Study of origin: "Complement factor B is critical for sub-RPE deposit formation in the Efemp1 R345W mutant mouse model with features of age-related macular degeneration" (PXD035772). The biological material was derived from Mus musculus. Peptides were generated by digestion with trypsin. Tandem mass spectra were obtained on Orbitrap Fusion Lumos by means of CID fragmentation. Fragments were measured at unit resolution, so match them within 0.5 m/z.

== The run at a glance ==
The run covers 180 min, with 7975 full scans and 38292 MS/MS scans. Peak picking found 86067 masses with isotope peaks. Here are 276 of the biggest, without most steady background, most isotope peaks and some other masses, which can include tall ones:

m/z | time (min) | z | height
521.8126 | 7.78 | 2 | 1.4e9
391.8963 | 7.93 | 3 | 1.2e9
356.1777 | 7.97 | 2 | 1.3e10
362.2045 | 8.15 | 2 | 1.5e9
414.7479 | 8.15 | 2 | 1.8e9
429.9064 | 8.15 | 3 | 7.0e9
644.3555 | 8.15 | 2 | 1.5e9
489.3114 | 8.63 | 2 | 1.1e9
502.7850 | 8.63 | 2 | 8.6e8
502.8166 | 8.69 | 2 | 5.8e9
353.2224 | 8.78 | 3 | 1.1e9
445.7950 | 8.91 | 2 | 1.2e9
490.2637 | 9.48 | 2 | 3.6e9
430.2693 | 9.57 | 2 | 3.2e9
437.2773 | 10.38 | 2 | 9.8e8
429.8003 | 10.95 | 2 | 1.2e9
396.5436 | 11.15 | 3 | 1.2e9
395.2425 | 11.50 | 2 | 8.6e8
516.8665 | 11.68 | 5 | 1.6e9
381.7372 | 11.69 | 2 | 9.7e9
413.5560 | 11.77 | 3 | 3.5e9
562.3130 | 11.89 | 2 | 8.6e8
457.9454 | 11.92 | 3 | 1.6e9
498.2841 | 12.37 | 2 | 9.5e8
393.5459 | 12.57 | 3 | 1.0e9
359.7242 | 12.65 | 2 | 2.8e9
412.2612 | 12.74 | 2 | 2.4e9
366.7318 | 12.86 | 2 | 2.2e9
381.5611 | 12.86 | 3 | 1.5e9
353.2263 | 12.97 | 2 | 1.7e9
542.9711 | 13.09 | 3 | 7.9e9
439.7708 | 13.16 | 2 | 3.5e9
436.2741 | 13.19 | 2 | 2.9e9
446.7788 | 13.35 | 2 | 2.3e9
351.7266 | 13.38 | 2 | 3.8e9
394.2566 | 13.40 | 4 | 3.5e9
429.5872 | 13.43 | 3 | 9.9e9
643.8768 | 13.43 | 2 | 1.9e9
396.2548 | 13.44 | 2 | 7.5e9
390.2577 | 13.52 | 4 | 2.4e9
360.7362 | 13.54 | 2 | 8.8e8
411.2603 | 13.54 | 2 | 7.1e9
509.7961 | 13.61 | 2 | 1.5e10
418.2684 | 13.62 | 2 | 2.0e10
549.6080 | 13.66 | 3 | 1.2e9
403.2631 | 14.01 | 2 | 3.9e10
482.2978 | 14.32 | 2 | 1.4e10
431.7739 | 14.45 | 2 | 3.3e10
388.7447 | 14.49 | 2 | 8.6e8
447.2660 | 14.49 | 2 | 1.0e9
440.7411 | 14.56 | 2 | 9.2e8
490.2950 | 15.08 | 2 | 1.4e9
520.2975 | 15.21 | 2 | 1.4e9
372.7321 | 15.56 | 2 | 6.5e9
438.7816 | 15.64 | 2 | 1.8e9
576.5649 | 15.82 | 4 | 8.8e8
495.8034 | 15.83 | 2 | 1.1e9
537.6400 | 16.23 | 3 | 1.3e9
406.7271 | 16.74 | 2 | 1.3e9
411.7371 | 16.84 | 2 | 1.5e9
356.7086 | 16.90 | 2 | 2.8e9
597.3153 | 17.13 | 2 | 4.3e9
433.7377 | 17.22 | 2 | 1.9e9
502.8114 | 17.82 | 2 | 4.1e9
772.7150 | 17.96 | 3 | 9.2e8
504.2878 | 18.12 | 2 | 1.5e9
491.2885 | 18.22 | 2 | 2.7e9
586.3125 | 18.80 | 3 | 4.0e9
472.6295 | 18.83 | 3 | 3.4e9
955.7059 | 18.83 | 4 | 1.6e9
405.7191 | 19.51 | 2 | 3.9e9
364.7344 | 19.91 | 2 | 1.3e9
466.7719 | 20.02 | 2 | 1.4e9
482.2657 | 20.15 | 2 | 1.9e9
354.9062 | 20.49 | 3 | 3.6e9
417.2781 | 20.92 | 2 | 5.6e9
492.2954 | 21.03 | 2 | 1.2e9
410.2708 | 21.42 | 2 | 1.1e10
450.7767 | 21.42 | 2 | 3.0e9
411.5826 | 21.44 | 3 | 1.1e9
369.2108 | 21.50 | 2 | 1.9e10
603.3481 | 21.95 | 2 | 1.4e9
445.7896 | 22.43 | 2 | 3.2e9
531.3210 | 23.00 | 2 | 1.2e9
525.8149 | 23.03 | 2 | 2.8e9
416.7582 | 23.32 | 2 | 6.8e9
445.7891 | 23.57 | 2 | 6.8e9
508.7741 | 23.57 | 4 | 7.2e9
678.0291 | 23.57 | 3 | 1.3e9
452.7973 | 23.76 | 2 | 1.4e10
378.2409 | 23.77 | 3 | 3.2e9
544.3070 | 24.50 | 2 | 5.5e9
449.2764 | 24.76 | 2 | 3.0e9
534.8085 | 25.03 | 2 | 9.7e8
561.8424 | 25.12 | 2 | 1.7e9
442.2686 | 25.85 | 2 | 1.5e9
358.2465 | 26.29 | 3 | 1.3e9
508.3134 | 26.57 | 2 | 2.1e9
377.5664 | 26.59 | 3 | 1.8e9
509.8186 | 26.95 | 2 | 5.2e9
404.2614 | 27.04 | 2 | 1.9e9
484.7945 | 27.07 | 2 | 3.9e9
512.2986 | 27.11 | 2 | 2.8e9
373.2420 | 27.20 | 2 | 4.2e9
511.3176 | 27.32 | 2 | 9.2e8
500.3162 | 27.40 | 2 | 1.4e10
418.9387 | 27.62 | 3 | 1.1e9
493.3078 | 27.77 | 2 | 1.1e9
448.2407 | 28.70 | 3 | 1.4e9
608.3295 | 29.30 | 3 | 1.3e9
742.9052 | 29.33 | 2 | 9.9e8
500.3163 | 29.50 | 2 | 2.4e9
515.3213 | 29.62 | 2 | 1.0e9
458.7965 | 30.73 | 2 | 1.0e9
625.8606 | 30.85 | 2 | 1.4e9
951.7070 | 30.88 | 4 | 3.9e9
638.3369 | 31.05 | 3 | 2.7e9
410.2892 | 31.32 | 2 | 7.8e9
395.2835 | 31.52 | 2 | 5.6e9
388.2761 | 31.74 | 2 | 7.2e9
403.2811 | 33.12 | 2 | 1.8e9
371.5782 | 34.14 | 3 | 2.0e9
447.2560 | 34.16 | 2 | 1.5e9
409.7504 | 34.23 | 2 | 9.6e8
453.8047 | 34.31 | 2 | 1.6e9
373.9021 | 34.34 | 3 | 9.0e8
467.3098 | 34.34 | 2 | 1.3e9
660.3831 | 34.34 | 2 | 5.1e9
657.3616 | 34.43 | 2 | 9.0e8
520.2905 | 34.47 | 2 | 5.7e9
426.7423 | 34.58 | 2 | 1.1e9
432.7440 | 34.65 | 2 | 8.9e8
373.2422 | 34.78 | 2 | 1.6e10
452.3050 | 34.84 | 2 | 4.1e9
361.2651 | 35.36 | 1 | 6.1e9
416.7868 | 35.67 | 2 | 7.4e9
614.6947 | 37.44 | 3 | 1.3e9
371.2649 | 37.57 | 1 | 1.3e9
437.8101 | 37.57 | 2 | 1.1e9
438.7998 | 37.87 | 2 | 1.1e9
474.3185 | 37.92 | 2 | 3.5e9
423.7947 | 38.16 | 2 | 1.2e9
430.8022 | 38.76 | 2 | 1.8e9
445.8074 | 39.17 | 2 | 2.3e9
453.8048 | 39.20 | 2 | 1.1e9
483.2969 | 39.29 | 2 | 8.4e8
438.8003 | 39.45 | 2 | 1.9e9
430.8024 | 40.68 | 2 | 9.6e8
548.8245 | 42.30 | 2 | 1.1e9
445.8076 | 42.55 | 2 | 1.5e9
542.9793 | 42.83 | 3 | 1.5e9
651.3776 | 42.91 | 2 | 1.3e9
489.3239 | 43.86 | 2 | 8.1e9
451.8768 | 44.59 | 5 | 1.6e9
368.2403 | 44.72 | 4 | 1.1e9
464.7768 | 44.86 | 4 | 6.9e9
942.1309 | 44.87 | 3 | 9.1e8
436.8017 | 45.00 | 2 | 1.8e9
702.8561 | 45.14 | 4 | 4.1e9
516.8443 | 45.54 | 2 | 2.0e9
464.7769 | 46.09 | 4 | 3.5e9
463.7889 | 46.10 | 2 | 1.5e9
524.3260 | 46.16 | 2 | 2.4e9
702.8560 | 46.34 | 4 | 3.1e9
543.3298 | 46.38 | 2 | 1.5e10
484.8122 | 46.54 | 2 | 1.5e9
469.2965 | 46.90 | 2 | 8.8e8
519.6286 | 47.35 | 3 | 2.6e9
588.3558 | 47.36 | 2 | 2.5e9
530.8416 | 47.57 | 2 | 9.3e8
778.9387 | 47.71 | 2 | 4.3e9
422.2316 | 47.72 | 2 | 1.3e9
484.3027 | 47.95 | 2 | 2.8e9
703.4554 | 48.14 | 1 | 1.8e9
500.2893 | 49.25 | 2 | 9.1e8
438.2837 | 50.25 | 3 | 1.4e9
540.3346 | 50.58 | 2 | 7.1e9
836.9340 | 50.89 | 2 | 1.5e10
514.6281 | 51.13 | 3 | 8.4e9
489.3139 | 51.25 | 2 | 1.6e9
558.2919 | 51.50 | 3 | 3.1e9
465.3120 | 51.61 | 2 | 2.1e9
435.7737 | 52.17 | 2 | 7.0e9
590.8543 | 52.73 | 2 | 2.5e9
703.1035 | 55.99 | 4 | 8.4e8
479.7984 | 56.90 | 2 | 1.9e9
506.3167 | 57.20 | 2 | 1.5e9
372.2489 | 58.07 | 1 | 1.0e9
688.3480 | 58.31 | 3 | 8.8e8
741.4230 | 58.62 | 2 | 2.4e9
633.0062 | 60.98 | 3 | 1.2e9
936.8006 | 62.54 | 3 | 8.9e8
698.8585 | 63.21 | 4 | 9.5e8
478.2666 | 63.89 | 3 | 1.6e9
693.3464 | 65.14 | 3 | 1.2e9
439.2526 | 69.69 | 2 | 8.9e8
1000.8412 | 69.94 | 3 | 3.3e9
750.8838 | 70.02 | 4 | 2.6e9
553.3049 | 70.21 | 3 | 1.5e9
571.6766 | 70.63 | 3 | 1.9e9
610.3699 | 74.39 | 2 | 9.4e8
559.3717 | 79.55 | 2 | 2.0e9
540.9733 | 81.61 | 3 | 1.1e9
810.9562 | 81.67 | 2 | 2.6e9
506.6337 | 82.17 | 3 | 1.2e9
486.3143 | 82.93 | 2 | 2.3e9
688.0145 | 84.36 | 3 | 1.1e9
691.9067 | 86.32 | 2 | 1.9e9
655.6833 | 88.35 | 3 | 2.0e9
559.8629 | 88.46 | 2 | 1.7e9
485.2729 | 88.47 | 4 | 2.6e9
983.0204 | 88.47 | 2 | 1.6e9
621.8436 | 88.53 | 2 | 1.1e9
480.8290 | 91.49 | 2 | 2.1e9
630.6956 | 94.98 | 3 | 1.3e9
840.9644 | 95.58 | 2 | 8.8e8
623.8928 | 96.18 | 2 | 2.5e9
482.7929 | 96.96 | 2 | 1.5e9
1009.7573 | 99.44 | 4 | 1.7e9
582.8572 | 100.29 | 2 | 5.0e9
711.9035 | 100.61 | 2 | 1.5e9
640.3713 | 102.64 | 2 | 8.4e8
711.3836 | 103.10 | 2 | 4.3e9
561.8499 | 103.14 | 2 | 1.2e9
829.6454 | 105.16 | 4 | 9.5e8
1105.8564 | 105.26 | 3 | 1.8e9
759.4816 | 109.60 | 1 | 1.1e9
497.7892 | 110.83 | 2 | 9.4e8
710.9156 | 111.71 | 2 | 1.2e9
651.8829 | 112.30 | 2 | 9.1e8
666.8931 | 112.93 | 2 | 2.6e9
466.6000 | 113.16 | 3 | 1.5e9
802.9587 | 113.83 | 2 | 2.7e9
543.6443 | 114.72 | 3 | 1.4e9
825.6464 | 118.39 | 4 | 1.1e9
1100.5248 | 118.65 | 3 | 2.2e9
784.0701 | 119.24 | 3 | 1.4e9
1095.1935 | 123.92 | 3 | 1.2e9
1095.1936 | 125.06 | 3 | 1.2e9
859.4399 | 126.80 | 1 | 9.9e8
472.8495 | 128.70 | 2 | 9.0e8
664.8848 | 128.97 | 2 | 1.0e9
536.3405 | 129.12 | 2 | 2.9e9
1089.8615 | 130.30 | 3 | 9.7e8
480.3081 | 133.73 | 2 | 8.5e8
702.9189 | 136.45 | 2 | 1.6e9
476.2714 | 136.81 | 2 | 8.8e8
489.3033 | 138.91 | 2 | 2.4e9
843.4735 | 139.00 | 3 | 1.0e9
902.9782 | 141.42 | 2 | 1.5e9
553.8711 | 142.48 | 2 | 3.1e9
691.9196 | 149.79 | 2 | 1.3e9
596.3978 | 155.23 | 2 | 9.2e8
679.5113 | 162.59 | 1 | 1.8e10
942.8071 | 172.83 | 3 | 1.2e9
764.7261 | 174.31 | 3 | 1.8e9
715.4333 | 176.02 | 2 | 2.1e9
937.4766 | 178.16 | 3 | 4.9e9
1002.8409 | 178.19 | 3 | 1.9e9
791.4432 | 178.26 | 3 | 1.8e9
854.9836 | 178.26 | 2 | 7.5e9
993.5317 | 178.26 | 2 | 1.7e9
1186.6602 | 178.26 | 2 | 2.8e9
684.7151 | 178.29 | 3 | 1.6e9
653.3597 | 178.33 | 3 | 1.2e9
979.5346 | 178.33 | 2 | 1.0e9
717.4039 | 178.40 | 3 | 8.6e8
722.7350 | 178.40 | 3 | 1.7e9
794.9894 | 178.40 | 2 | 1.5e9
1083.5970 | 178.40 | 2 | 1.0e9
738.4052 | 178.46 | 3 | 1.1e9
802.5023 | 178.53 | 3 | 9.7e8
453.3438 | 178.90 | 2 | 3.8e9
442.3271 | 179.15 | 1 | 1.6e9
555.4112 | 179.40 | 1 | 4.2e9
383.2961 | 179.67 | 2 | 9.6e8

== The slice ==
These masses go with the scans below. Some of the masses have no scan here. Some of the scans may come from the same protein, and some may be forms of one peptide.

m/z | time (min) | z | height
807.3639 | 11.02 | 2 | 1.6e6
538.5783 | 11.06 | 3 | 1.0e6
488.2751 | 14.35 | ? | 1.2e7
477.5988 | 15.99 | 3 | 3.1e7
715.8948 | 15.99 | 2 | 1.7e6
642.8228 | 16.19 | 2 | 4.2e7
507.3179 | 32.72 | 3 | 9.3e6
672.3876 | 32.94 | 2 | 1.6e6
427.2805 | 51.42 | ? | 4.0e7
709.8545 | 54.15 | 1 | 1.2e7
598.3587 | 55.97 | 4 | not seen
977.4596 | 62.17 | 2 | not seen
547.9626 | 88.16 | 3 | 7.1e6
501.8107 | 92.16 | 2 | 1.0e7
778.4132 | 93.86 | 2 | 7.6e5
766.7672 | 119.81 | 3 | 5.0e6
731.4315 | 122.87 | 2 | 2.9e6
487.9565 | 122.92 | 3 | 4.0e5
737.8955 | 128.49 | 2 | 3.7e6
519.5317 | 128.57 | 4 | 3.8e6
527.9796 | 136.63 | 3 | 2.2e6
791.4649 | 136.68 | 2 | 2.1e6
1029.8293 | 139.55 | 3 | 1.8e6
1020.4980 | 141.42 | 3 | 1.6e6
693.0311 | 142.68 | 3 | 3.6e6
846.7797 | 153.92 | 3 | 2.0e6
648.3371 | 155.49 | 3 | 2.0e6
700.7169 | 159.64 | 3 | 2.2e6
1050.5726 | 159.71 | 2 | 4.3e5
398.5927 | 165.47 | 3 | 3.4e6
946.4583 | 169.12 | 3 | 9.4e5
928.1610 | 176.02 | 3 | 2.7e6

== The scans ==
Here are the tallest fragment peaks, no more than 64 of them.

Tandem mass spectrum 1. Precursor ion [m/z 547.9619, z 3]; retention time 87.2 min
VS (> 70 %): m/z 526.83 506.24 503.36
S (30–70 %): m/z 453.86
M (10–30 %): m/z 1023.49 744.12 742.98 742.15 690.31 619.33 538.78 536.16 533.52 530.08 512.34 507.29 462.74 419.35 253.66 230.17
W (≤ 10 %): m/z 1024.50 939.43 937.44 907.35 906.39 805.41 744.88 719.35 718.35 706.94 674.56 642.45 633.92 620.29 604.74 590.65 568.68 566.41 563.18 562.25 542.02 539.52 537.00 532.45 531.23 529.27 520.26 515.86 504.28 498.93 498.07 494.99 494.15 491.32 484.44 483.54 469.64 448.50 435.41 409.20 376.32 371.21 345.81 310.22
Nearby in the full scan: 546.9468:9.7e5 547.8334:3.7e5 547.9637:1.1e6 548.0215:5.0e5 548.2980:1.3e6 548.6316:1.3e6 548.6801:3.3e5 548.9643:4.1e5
Peaks accounted for:
y4²⁺	253.66
y3	409.20
b5²⁺	419.35
b6-H2O²⁺	453.86
b6²⁺	462.74
b2	491.32
b7-H2O²⁺	503.36
y4	506.24
y4 13C	507.29
b7²⁺	512.34
prec-H2O³⁺	542.02
b3	562.25
y5	619.33
y5 13C	620.29
b4	690.31
y6	718.35
y7	805.41
b6-H2O	906.39
b6-H2O 13C	907.35
b7	1023.49
b7 13C	1024.50
Candidate peptides:
  [+229.1629]-NM[+15.9949]AQFSVLPPRH | confident
Protein: S-methyl-5'-thioadenosine phosphorylase (Mtap, Q9CQ65)

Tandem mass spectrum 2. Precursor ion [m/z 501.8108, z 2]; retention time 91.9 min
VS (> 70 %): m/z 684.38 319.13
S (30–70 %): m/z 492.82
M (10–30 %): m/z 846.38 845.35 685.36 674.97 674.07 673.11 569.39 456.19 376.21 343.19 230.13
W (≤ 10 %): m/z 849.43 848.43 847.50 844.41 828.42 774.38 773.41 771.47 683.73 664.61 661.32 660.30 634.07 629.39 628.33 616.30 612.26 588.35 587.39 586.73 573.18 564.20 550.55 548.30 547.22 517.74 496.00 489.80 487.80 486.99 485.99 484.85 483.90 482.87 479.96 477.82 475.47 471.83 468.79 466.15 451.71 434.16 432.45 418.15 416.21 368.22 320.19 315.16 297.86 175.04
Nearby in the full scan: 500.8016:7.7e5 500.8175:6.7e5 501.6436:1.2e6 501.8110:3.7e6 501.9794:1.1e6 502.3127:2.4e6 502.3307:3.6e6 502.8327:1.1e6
Peaks accounted for:
y1	175.04
a1	315.16
y3	319.13
b1	343.19
y4-H2O	416.21
y4	434.16
b2	456.19
prec-H2O²⁺	492.82
y5	547.22
b3	569.39
y6	660.30
b4	684.38
b4 13C	685.36
b5	771.47
b6	828.42
Candidate peptides:
  [+229.1629]-LLLN[+0.9840]SGR | confident
Protein: Ankyrin repeat domain 29 (Ankrd29, D3YVV3)

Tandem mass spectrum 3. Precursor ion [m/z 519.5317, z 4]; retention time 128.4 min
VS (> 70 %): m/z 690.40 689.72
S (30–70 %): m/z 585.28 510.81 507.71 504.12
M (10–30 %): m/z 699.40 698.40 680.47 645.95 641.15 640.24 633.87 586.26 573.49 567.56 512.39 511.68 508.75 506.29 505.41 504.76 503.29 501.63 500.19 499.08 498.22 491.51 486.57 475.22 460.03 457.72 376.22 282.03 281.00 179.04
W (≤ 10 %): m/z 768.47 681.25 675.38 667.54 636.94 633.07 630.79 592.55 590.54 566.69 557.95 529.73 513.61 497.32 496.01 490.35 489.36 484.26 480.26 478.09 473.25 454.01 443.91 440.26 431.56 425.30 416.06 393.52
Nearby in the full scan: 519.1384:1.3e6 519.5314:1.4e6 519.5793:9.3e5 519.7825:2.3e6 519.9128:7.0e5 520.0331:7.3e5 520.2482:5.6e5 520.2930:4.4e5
Peaks accounted for: none
Candidate peptides: unidentified

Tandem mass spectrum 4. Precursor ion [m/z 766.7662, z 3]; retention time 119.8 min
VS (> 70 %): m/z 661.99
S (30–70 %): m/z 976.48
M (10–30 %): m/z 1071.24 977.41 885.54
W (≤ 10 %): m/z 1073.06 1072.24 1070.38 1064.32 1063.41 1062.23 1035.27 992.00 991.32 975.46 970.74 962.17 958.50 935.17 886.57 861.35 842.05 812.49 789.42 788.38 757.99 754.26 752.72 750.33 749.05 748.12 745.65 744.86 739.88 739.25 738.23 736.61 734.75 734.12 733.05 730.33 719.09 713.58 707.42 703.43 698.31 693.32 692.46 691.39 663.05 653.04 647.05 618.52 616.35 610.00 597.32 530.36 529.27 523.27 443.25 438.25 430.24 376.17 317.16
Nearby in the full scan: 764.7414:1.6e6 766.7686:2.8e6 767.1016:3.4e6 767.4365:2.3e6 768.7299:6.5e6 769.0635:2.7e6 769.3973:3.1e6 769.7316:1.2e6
Peaks accounted for:
b2	430.24
b3	529.27
b3 13C	530.36
y9²⁺	618.52
y10²⁺	661.99
y4	691.39
y4 13C	692.46
b12-H2O²⁺	698.31
b12²⁺	707.42
y6	885.54
y6 13C	886.57
y16²⁺	935.17
b8-H2O	958.50
b17²⁺	962.17
b8	976.48
b8 13C	977.41
b9	1063.41
b9 13C	1064.32
Candidate peptides:
  [+229.1629]-SLVSSSADSPPRPPPAFK[+229.1629] | confident
Protein: Reticulon-4 (Rtn4, Q99P72)

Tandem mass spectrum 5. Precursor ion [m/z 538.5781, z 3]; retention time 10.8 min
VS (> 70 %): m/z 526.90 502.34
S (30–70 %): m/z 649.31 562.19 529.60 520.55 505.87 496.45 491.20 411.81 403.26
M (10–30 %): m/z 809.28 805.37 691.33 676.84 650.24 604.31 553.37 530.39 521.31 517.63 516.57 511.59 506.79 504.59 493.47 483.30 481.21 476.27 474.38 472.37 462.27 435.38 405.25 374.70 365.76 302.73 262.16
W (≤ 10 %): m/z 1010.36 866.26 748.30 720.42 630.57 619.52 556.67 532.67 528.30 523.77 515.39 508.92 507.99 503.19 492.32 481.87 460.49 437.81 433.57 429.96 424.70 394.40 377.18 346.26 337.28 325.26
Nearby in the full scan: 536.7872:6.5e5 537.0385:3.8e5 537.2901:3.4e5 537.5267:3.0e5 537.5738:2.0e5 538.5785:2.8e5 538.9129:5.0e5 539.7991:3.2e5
Peaks accounted for:
y2	262.16
y6²⁺	325.26
y3 or b1	377.18
b6-H2O²⁺	394.40
b6²⁺	403.26
y7²⁺	405.25
y8²⁺	433.57
y9²⁺	462.27
b7-H2O²⁺	474.38
b2	476.27
b7²⁺	483.30
y4	491.20
y4 13C	492.32
y10²⁺	505.87
b8²⁺	526.90
prec-H2O³⁺	532.67
b9-H2O²⁺	553.37
y5	562.19
b3	604.31
y6	649.31
y6 13C	650.24
b11²⁺	676.84
b4	691.33
b5	748.30
b6	805.37
y7	809.28
y8	866.26
y10	1010.36
Candidate peptides:
  [+229.1629]-M[+15.9949]VQSGGC[+57.0215]SANDSR | confident
Protein: Calcium-dependent secretion activator 1 (Cadps, Q80TJ1)

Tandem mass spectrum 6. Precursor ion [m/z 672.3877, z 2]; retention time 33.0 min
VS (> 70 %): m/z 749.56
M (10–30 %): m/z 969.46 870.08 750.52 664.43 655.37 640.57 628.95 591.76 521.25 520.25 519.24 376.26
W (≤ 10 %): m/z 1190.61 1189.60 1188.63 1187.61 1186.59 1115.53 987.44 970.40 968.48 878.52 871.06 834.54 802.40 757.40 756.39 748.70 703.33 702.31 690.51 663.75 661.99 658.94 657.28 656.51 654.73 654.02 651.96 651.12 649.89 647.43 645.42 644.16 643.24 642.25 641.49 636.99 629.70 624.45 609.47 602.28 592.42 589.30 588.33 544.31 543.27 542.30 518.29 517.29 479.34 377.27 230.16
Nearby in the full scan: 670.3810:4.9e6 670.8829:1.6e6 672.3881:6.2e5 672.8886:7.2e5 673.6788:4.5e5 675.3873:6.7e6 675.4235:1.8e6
Peaks accounted for:
y1	376.26
b4	543.27
y3	588.33
b5-H2O	624.45
y4	702.31
b6	756.39
y7-NH3	969.46
y7-NH3 13C	970.40
Candidate peptides:
  [+229.1629]-GANAVNPDK[+229.1629] | confident
Protein: Multifunctional procollagen lysine hydroxylase and glycosyltransferase LH3 (Plod3, Q9R0E1)

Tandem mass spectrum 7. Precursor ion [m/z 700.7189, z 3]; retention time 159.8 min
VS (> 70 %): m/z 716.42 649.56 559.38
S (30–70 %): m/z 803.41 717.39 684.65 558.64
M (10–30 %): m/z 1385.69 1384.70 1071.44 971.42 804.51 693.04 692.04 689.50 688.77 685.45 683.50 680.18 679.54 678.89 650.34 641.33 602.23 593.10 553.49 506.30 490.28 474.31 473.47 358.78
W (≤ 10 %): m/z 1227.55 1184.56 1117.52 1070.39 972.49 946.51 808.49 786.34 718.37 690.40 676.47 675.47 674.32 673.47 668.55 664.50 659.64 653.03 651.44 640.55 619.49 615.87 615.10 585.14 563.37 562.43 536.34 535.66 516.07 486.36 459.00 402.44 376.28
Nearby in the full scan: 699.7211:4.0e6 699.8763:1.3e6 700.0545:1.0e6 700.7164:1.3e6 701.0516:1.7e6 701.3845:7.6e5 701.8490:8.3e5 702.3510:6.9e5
Peaks accounted for:
y4²⁺	358.78
y1	376.28
y6²⁺	459.00
b7²⁺	486.36
y2	490.28
y7²⁺	516.07
b8²⁺	535.66
b3-H2O	559.38
b9²⁺	593.10
y3-NH3	602.23
y3	619.49
b10-H2O²⁺	640.55
b10²⁺	649.56
b4	664.50
y4	716.42
y4 13C	717.39
y5-NH3	786.34
y5	803.41
y5 13C	804.51
b6	808.49
b7	971.42
b8	1070.39
b9	1184.56
b11	1384.70
b11 13C	1385.69
Candidate peptides:
  [+229.1629]-VTFSSGYVNLSPENK[+229.1629] | confident
Protein: Complement C5 (C5, P06684)

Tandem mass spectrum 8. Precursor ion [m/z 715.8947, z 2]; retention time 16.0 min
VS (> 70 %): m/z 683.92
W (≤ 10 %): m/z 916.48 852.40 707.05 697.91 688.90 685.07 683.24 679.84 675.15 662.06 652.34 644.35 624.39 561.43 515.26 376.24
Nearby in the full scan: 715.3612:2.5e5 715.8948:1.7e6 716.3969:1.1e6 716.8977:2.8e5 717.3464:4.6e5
Peaks accounted for:
y1	376.24
b3	515.26
b4	652.34
prec-H2O²⁺	707.05
b6-H2O	852.40
Candidate peptides:
  [+229.1629]-GVEHAM[+15.9949]ANK[+229.1629] | fairly confident
Protein: Thrombospondin-1 (Thbs1, P35441)

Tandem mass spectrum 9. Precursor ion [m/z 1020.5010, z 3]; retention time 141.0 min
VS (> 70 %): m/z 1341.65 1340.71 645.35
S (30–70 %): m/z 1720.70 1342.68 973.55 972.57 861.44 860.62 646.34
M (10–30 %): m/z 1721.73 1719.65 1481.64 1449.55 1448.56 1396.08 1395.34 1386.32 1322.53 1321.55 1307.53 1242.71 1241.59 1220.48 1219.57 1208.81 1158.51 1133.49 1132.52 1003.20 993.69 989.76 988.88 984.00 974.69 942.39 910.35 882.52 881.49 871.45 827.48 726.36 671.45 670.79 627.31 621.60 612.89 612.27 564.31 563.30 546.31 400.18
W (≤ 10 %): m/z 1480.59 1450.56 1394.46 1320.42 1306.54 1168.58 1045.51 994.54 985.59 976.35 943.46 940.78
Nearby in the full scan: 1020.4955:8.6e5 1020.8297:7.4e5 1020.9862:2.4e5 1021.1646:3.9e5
Peaks accounted for:
y3	400.18
b4	546.31
y4	563.30
b5-H2O	627.31
b5	645.35
b5 13C	646.34
y5	726.36
y6	827.48
y15²⁺	860.62
b7	871.45
y16²⁺	910.35
y7	942.39
b8	972.57
b8 13C	973.55
y8	1132.52
b22-H2O²⁺	1158.51
y9	1219.57
b11	1241.59
b11 13C	1242.71
y10	1306.54
b12	1340.71
y12	1480.59
y15	1719.65
Candidate peptides:
  [+229.1629]-AASSVPETPTAVPAASSSSW[+3.9949]DTYYQPR | fairly confident
Protein: Phosphatidylserine lipase ABHD16A (Abhd16a, Q9Z1Q2)

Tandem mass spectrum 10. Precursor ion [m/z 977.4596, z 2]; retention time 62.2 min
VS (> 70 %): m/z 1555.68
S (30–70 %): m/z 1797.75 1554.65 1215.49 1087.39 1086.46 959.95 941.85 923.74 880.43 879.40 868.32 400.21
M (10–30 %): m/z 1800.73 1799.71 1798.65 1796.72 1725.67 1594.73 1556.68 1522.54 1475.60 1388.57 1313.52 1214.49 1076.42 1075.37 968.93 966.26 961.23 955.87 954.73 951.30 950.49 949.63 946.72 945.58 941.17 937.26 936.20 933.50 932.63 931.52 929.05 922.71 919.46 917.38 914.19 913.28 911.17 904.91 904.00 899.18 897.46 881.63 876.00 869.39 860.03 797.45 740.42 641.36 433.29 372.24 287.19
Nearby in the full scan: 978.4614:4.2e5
Peaks accounted for:
y2	433.29
y6	879.40
y7	966.26
b7	1075.37
Candidate peptides:
  [+229.1629]-SYSC[+57.0215]TC[+57.0215]SPGYEGK[+229.1629] | fairly confident
Protein: Vitamin K-dependent protein Z (Proz, Q9CQW3)

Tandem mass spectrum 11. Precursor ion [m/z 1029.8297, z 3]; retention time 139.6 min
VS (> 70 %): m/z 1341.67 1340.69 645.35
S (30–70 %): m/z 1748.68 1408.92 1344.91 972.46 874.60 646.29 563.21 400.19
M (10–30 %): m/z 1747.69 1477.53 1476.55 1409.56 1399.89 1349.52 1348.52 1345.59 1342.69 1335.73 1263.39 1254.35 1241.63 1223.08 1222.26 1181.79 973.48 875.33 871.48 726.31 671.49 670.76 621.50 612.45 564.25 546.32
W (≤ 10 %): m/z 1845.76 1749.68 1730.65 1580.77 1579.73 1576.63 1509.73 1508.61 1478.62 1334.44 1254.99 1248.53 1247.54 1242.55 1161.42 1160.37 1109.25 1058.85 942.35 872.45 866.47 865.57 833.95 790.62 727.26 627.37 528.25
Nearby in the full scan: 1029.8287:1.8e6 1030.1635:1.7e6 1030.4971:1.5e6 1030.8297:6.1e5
Relative to scan 9, the neutral mass is about 27.99 Da heavier. The peaks in common include scan 9's b7, b8, b11, b12, y3, y4, y5 and y7. Shifted by that mass: that scan's y8 to 1160.37, y9 to 1247.54, y10 to 1334.44, y12 to 1508.61, y15 to 1747.69.
Peaks accounted for:
y3	400.19
b4-H2O	528.25
b4	546.32
y4	563.21
y4 13C	564.25
b11²⁺	621.50
b5-H2O	627.37
b5	645.35
b5 13C	646.29
y5	726.31
y5 13C	727.26
b15²⁺ or y13²⁺	790.62
b16²⁺	833.95
y15-H2O²⁺	865.57
b7	871.48
b7 13C	872.45
y15²⁺	874.60
y7	942.35
b8	972.46
b8 13C	973.48
y19²⁺	1058.85
y20²⁺	1109.25
y8	1160.37
b22²⁺	1181.79
y22²⁺	1222.26
b11	1241.63
b11 13C	1242.55
y9	1247.54
y9 13C	1248.53
b23-H2O²⁺	1254.35
y10	1334.44
b24-H2O²⁺	1335.73
b12	1340.69
b12 13C	1341.67
b24²⁺	1344.91
b25-H2O²⁺	1399.89
b25²⁺	1408.92
y12	1508.61
y12 13C	1509.73
y13 or b15	1579.73
y15-NH3	1730.65
y15	1747.69
y15 13C	1748.68
Candidate peptides:
  [+229.1629]-AASSVPETPTAVPAASSSSW[+31.9898]DTYYQPR | fairly confident
Protein: Phosphatidylserine lipase ABHD16A (Abhd16a, Q9Z1Q2)

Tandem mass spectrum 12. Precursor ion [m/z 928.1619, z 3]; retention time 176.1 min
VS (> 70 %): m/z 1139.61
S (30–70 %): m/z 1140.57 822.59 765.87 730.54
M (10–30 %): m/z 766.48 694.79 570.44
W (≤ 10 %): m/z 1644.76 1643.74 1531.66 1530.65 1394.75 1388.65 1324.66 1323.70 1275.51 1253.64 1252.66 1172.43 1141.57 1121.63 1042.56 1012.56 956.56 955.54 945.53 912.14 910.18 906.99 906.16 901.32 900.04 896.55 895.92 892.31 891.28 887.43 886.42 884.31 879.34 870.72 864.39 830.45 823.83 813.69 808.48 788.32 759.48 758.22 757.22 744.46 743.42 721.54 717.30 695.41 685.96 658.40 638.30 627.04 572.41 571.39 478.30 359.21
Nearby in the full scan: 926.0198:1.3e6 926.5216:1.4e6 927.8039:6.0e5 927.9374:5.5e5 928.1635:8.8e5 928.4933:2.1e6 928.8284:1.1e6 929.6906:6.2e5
Peaks accounted for:
b1	359.21
y11²⁺	570.44
y12²⁺	627.04
b10²⁺	638.30
y6	658.40
b11²⁺	694.79
b12-H2O²⁺	721.54
b12²⁺	730.54
b5	743.42
b5 13C	744.46
b13-H2O²⁺ or b13-NH3²⁺	757.22
y7	759.48
b13²⁺	765.87
b14²⁺	822.59
b6	830.45
y9	955.54
y9 13C	956.56
b18²⁺	1012.56
y10	1042.56
y11	1139.61
y11 13C	1140.57
y12	1252.66
y12 13C	1253.64
b10	1275.51
y13	1323.70
y13 13C	1324.66
b11	1388.65
y14	1394.75
b13	1530.65
b13 13C	1531.66
b14	1643.74
b14 13C	1644.76
Candidate peptides:
  [+229.1629]-EPTSVSDSENIAAIPSPVTSPVLSR | confident
Protein: Phospholipase DDHD1 (Ddhd1, Q80YA3)

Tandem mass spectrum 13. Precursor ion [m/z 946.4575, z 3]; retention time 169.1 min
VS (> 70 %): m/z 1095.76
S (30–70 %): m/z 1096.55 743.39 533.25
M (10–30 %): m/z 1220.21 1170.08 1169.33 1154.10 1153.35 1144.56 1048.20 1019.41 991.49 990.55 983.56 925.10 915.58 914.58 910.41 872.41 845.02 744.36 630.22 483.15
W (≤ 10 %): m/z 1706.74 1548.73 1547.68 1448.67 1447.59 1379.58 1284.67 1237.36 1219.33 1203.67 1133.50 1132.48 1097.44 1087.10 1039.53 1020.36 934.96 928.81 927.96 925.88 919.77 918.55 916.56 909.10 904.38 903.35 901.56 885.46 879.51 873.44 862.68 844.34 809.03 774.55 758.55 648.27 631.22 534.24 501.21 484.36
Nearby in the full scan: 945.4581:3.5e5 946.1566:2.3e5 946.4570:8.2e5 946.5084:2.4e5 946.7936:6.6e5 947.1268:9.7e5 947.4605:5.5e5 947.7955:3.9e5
Peaks accounted for:
b5-H2O	483.15
b5	501.21
y4	533.25
y4 13C	534.24
b6-H2O	630.22
b6-H2O 13C	631.22
b6	648.27
y6	743.39
y6 13C	744.36
b15²⁺	774.55
b16-H2O²⁺	809.03
y7	872.41
y7 13C	873.44
y25³⁺	909.10
b18²⁺	910.41
b19²⁺	983.56
y18²⁺	990.55
y8	1019.41
y8 13C	1020.36
b20²⁺	1048.20
y20²⁺	1095.76
y9	1132.48
y9 13C	1133.50
b22-NH3²⁺ or b22-H2O²⁺	1144.56
b22²⁺	1153.35
y21²⁺	1169.33
y10	1203.67
b13	1379.58
b15	1547.68
b15 13C	1548.73
Candidate peptides:
  [+42.0106]-AASQTFPLGPTHEPASALM[+15.9949]EPLPC[+57.0215]TR | confident
Protein: Single-strand selective monofunctional uracil DNA glycosylase (Smug1, Q6P5C5)

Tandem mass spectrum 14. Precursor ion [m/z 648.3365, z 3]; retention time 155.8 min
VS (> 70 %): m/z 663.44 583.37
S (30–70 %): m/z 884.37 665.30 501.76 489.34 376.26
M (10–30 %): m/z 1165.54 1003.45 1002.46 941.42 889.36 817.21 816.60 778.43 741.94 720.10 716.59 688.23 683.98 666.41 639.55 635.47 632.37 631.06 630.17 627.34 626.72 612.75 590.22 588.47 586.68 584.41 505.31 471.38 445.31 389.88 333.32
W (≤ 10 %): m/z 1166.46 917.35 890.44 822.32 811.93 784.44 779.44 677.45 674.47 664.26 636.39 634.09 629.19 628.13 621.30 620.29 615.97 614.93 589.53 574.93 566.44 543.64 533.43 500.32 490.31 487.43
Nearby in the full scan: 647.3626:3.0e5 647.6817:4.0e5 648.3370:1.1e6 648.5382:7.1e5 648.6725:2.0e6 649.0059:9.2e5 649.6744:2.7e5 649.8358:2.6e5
Peaks accounted for:
y3²⁺	333.32
y1	376.26
y4²⁺	389.88
b6²⁺	445.31
y5²⁺	471.38
b7²⁺	501.76
y2	505.31
b8²⁺	583.37
y3	665.30
y3 13C	666.41
b10²⁺	720.10
y4	778.43
y4 13C	779.44
b11²⁺	784.44
b6	889.36
b6 13C	890.44
y5	941.42
b7	1002.46
b7 13C	1003.45
b8	1165.54
b8 13C	1166.46
Candidate peptides:
  [+229.1629]-DFPEGNIYLC[+57.0215]EK[+229.1629] | confident
Protein: Lipid droplet-associated hydrolase (Ldah, Q8BVA5)

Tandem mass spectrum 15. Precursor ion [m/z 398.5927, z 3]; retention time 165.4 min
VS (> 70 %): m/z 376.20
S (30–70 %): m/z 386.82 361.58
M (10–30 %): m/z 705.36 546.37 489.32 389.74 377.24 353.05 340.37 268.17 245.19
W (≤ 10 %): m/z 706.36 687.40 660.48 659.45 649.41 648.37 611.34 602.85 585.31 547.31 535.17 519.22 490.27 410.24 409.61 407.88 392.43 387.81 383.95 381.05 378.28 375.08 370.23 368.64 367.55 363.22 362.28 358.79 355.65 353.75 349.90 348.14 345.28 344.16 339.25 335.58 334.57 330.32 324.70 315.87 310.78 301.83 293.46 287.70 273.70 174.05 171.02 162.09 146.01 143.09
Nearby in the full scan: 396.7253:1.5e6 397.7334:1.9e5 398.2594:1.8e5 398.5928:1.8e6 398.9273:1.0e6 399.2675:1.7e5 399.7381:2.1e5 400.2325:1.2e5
Peaks accounted for:
y2²⁺	245.19
y3²⁺	273.70
y5²⁺ or b5²⁺	353.05
y1	376.20
y2	489.32
a3	519.22
y3	546.37
b4	648.37
b4 13C	649.41
b5	705.36
b5 13C	706.36
Candidate peptides:
  [+229.1629]-FIGTGIK[+229.1629] | confident
Protein: Autophagy-related protein 2 homolog B (Atg2b, Q80XK6)

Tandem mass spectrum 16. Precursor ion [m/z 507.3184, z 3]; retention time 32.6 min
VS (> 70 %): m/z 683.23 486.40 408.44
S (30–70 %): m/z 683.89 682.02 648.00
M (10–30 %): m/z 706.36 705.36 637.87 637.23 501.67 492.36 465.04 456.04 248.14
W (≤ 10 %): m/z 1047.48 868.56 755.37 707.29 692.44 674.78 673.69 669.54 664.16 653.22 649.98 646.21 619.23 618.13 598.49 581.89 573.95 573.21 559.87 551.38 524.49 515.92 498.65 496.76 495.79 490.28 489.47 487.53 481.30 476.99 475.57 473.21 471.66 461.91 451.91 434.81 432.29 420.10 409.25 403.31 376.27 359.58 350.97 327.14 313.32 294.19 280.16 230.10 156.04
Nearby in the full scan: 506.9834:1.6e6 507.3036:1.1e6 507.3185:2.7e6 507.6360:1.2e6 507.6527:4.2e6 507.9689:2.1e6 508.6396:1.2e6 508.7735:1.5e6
Peaks accounted for:
y1	376.27
b3²⁺	408.44
b4²⁺	451.91
prec-H2O³⁺	501.67
b5²⁺	515.92
y4	705.36
Candidate peptides:
  [+229.1629]-K[+229.1629]LDSQNK[+229.1629] | leaning
Protein: Autophagy-related protein 2 homolog B (Atg2b, Q80XK6), if the peptide is right

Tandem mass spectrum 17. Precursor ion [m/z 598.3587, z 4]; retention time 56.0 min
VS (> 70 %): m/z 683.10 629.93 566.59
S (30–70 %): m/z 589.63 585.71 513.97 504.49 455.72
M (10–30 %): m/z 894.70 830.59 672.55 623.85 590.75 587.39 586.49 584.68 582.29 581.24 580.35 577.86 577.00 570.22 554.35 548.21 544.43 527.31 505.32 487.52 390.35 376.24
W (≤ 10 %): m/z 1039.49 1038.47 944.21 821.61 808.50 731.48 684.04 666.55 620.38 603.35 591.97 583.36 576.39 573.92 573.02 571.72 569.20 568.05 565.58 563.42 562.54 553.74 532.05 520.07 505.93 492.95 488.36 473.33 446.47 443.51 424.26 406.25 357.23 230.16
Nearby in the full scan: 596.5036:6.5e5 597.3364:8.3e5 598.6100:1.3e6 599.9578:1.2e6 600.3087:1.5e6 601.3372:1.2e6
Peaks accounted for:
y1	376.24
b6²⁺	406.25
b9³⁺	455.72
y2	504.49
y2 13C	505.32
y7²⁺	513.97
y8-H2O²⁺ or b12³⁺	554.35
y8²⁺	563.42
b4-NH3	570.22
b14³⁺	629.93
b15³⁺	672.55
b9²⁺	683.10
y4	731.48
b12-H2O²⁺	821.61
b12²⁺	830.59
b13²⁺	894.70
b14²⁺	944.21
Candidate peptides:
  [+229.1629]-ATGQSHK[+229.1629]PVPPTQVQK[+229.1629] | confident
Protein: Calcium-dependent secretion activator 1 (Cadps, Q80TJ1)

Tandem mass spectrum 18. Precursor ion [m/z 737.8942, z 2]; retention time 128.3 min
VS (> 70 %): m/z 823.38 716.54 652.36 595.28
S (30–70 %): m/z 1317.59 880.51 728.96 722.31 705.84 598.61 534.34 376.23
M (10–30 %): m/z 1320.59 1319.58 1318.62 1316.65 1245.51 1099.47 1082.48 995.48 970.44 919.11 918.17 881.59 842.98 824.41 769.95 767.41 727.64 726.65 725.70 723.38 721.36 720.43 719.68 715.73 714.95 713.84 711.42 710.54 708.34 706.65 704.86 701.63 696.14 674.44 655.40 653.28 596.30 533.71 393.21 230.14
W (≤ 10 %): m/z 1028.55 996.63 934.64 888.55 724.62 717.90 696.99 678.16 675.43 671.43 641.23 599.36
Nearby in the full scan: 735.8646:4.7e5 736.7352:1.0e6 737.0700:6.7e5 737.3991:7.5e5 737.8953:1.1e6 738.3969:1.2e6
Peaks accounted for:
y1	376.23
b1	393.21
b3	595.28
b3 13C	596.30
y3	652.36
y3 13C	653.28
b4	708.34
prec-H2O²⁺	728.96
y4	767.41
b5	823.38
b5 13C	824.41
y5	880.51
y5 13C	881.59
b6	970.44
y6	995.48
y7	1082.48
b7	1099.47
Candidate peptides:
  [+229.1629]-YSDLDFEK[+229.1629] | confident
Protein: Adhesion G protein-coupled receptor B2 (Adgrb2, Q8CGM1) (or a close relative)

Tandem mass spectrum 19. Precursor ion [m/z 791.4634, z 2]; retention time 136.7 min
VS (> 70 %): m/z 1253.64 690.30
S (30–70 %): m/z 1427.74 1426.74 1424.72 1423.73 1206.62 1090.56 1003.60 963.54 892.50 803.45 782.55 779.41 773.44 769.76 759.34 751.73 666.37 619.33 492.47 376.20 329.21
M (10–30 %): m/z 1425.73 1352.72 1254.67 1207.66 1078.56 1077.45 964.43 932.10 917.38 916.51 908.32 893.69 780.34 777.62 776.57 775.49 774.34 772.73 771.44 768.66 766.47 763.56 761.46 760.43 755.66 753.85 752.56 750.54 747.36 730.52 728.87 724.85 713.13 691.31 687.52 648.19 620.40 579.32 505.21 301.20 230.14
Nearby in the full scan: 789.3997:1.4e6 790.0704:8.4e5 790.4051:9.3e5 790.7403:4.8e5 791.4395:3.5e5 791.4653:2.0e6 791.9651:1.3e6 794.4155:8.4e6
Peaks accounted for:
a1	301.20
b1	329.21
y1	376.20
b2	492.47
y2	505.21
b3	579.32
y3	619.33
y3 13C	620.40
b4	666.37
y4	690.30
y4 13C	691.31
b5-H2O	761.46
b5	779.41
b5 13C	780.34
prec-H2O²⁺	782.55
y5	803.45
b6	892.50
b6 13C	893.69
y6	916.51
b7	963.54
b7 13C	964.43
y7	1003.60
b8	1077.45
b8 13C	1078.56
y8	1090.56
b9	1206.62
b9 13C	1207.66
y9	1253.64
y9 13C	1254.67
Candidate peptides:
  [+229.1629]-VYSSLLANEK[+229.1629] | confident
Protein: Ubiquitin-protein ligase E3A (Ube3a, O08759)

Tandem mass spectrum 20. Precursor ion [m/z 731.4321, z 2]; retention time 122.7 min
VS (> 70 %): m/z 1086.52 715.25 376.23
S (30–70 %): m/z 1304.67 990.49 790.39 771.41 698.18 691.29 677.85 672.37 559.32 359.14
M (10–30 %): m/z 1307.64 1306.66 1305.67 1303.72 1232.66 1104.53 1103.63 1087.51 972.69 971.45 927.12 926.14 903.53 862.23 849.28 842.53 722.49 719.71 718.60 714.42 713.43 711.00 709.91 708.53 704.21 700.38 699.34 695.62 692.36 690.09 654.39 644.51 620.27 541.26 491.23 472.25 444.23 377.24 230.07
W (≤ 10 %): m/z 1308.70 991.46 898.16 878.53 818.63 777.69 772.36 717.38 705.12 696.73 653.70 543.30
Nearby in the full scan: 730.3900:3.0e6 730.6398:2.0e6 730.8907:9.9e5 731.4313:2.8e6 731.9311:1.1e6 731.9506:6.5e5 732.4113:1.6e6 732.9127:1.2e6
Peaks accounted for:
b1	359.14
y1	376.23
y1 13C	377.24
a2	444.23
b2	472.25
y2	491.23
b3-H2O	541.26
b3	559.32
y3	620.27
b4-H2O	654.39
b4	672.37
y4	691.29
y4 13C	692.36
prec-H2O²⁺	722.49
b5	771.41
y5	790.39
b6	842.53
y6	903.53
b7	971.45
y7	990.49
y7 13C	991.46
b8	1086.52
b8 13C	1087.51
y8	1103.63
y8 13C	1104.53
Candidate peptides:
  [+229.1629]-ELSIVAEDK[+229.1629] | confident
Protein: Zinc finger RNA binding protein 2 (Zfr2, E9Q5M4)

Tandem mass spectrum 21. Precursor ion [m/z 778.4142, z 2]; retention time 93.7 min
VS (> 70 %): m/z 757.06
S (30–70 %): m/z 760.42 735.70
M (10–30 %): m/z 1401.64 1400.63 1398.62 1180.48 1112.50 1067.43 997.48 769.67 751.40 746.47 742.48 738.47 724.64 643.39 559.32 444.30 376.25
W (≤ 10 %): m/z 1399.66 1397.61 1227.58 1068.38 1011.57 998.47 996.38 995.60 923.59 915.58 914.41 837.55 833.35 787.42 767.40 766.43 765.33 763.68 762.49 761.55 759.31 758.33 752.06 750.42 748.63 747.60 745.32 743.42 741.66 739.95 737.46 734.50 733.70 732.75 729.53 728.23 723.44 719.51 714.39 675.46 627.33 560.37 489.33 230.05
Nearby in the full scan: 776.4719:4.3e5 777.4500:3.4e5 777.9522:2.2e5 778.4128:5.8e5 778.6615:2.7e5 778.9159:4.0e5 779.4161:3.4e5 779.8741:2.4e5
Peaks accounted for:
y1	376.25
b2	444.30
y2	489.33
b3	559.32
y3	560.37
y4	723.44
prec-H2O²⁺	769.67
b5	833.35
y5	837.55
b6	996.38
y6	997.48
y6 13C	998.47
b7	1067.43
b7 13C	1068.38
y7	1112.50
b8	1180.48
y8	1227.58
Candidate peptides:
  [+229.1629]-VDDC[+57.0215]NYAIK[+229.1629] | confident
Protein: Eukaryotic translation initiation factor 2-alpha kinase 3 (Eif2ak3, Q9Z2B5)

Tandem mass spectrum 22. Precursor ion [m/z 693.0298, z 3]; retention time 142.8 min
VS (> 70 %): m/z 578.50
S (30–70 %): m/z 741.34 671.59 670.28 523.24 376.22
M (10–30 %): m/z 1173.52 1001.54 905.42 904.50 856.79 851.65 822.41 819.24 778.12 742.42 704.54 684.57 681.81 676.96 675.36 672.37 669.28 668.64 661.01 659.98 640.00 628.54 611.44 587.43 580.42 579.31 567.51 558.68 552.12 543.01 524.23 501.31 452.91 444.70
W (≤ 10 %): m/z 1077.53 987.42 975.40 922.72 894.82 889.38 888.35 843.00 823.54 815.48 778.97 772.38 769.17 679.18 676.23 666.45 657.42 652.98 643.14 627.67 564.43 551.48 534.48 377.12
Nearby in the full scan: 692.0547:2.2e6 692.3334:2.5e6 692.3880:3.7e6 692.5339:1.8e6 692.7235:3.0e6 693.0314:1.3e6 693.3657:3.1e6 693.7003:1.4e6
Peaks accounted for:
y1	376.22
y1 13C	377.12
b7²⁺	444.70
y5²⁺	452.91
b8²⁺	501.31
y2	523.24
y2 13C	524.23
b10-H2O²⁺	578.50
b10²⁺	587.43
b11-H2O²⁺	659.98
b11²⁺	669.28
y3	670.28
b12²⁺	704.54
y4	741.34
y4 13C	742.42
b13²⁺	778.12
b14²⁺	851.65
b7	888.35
y5	904.50
y5 13C	905.42
y6	975.40
b8	1001.54
b10	1173.52
Candidate peptides:
  [+229.1629]-NSQSGNALTAYAM[+15.9949]FK[+229.1629] | confident
Protein: Protein FAM210A (Fam210a, Q8BGY7)

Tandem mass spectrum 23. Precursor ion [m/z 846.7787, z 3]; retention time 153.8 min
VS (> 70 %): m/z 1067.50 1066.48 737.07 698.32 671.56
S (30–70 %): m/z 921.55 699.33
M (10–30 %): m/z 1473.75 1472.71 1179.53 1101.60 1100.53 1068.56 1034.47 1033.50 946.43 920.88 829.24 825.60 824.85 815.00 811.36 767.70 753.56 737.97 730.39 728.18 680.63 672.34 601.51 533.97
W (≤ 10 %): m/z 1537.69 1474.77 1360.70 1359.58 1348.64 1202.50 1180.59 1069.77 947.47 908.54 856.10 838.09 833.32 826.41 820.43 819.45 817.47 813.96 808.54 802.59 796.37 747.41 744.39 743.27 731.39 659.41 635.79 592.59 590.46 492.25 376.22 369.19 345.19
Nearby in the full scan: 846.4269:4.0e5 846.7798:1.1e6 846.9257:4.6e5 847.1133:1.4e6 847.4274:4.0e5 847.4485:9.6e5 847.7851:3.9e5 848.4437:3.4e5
Peaks accounted for:
y10²⁺	533.97
y11²⁺	590.46
b11²⁺	601.51
b12-H2O²⁺	635.79
b5	659.41
b13-H2O²⁺	671.56
b13²⁺	680.63
y6	698.32
y6 13C	699.33
b6	730.39
b6 13C	731.39
b14²⁺	737.07
y15-H2O²⁺	744.39
y15²⁺	753.56
y7	811.36
b7	817.47
b18²⁺	920.88
b8	946.43
b8 13C	947.47
b9	1033.50
b9 13C	1034.47
y10	1066.48
y10 13C	1067.50
y11	1179.53
y11 13C	1180.59
b13	1359.58
b13 13C	1360.70
b14	1472.71
Candidate peptides:
  [+229.1629]-ASSLAASESPASALPTGIPEAEPR | fairly confident
Protein: NHS-like protein 3 (Nhsl3, A2A7S8)

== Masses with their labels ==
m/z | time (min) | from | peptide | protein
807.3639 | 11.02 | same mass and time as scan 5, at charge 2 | [+229.1629]-M[+15.9949]VQSGGC[+57.0215]SANDSR | Cadps
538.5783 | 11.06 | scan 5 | [+229.1629]-M[+15.9949]VQSGGC[+57.0215]SANDSR | Cadps
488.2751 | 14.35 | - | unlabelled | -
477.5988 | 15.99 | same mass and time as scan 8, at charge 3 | [+229.1629]-GVEHAM[+15.9949]ANK[+229.1629] | Thbs1
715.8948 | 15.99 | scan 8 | [+229.1629]-GVEHAM[+15.9949]ANK[+229.1629] | Thbs1
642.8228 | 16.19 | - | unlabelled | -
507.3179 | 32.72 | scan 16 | [+229.1629]-K[+229.1629]LDSQNK[+229.1629] (uncertain) | Atg2b, if the peptide is right
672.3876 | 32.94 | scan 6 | [+229.1629]-GANAVNPDK[+229.1629] | Plod3
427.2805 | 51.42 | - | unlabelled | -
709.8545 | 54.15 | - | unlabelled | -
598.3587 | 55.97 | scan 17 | [+229.1629]-ATGQSHK[+229.1629]PVPPTQVQK[+229.1629] | Cadps
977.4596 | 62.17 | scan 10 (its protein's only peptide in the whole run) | [+229.1629]-SYSC[+57.0215]TC[+57.0215]SPGYEGK[+229.1629] | Proz (rests on one peptide)
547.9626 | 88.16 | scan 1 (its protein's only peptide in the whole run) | [+229.1629]-NM[+15.9949]AQFSVLPPRH | Mtap (rests on one peptide)
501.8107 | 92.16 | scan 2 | [+229.1629]-LLLN[+0.9840]SGR | Ankrd29
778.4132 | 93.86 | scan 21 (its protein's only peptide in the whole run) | [+229.1629]-VDDC[+57.0215]NYAIK[+229.1629] | Eif2ak3 (rests on one peptide)
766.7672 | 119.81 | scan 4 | [+229.1629]-SLVSSSADSPPRPPPAFK[+229.1629] | Rtn4
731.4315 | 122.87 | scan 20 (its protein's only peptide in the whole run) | [+229.1629]-ELSIVAEDK[+229.1629] | Zfr2 (rests on one peptide)
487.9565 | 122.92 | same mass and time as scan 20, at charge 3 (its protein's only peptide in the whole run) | [+229.1629]-ELSIVAEDK[+229.1629] | Zfr2 (rests on one peptide)
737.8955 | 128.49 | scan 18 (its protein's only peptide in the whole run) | [+229.1629]-YSDLDFEK[+229.1629] | Adgrb2 (or a close relative) (rests on one peptide)
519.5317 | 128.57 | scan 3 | unlabelled | -
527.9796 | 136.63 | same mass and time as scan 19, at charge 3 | [+229.1629]-VYSSLLANEK[+229.1629] | Ube3a
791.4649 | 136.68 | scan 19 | [+229.1629]-VYSSLLANEK[+229.1629] | Ube3a
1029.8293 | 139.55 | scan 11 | [+229.1629]-AASSVPETPTAVPAASSSSW[+31.9898]DTYYQPR | Abhd16a
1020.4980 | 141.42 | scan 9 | [+229.1629]-AASSVPETPTAVPAASSSSW[+3.9949]DTYYQPR | Abhd16a
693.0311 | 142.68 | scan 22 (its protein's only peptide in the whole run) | [+229.1629]-NSQSGNALTAYAM[+15.9949]FK[+229.1629] | Fam210a (rests on one peptide)
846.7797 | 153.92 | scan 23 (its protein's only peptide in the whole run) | [+229.1629]-ASSLAASESPASALPTGIPEAEPR | Nhsl3 (rests on one peptide)
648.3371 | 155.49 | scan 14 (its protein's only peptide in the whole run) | [+229.1629]-DFPEGNIYLC[+57.0215]EK[+229.1629] | Ldah (rests on one peptide)
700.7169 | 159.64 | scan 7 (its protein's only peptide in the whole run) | [+229.1629]-VTFSSGYVNLSPENK[+229.1629] | C5 (rests on one peptide)
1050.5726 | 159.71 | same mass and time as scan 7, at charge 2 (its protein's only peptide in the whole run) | [+229.1629]-VTFSSGYVNLSPENK[+229.1629] | C5 (rests on one peptide)
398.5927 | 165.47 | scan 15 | [+229.1629]-FIGTGIK[+229.1629] | Atg2b
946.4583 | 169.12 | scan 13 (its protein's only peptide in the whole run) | [+42.0106]-AASQTFPLGPTHEPASALM[+15.9949]EPLPC[+57.0215]TR | Smug1 (rests on one peptide)
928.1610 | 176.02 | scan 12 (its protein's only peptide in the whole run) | [+229.1629]-EPTSVSDSENIAAIPSPVTSPVLSR | Ddhd1 (rests on one peptide)

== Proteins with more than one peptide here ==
- Scans 5 and 17: 2 peptides of Calcium-dependent secretion activator 1 (Cadps, Q80TJ1). These scans cover residues 194-206 and 620-635 of its 1355 residues.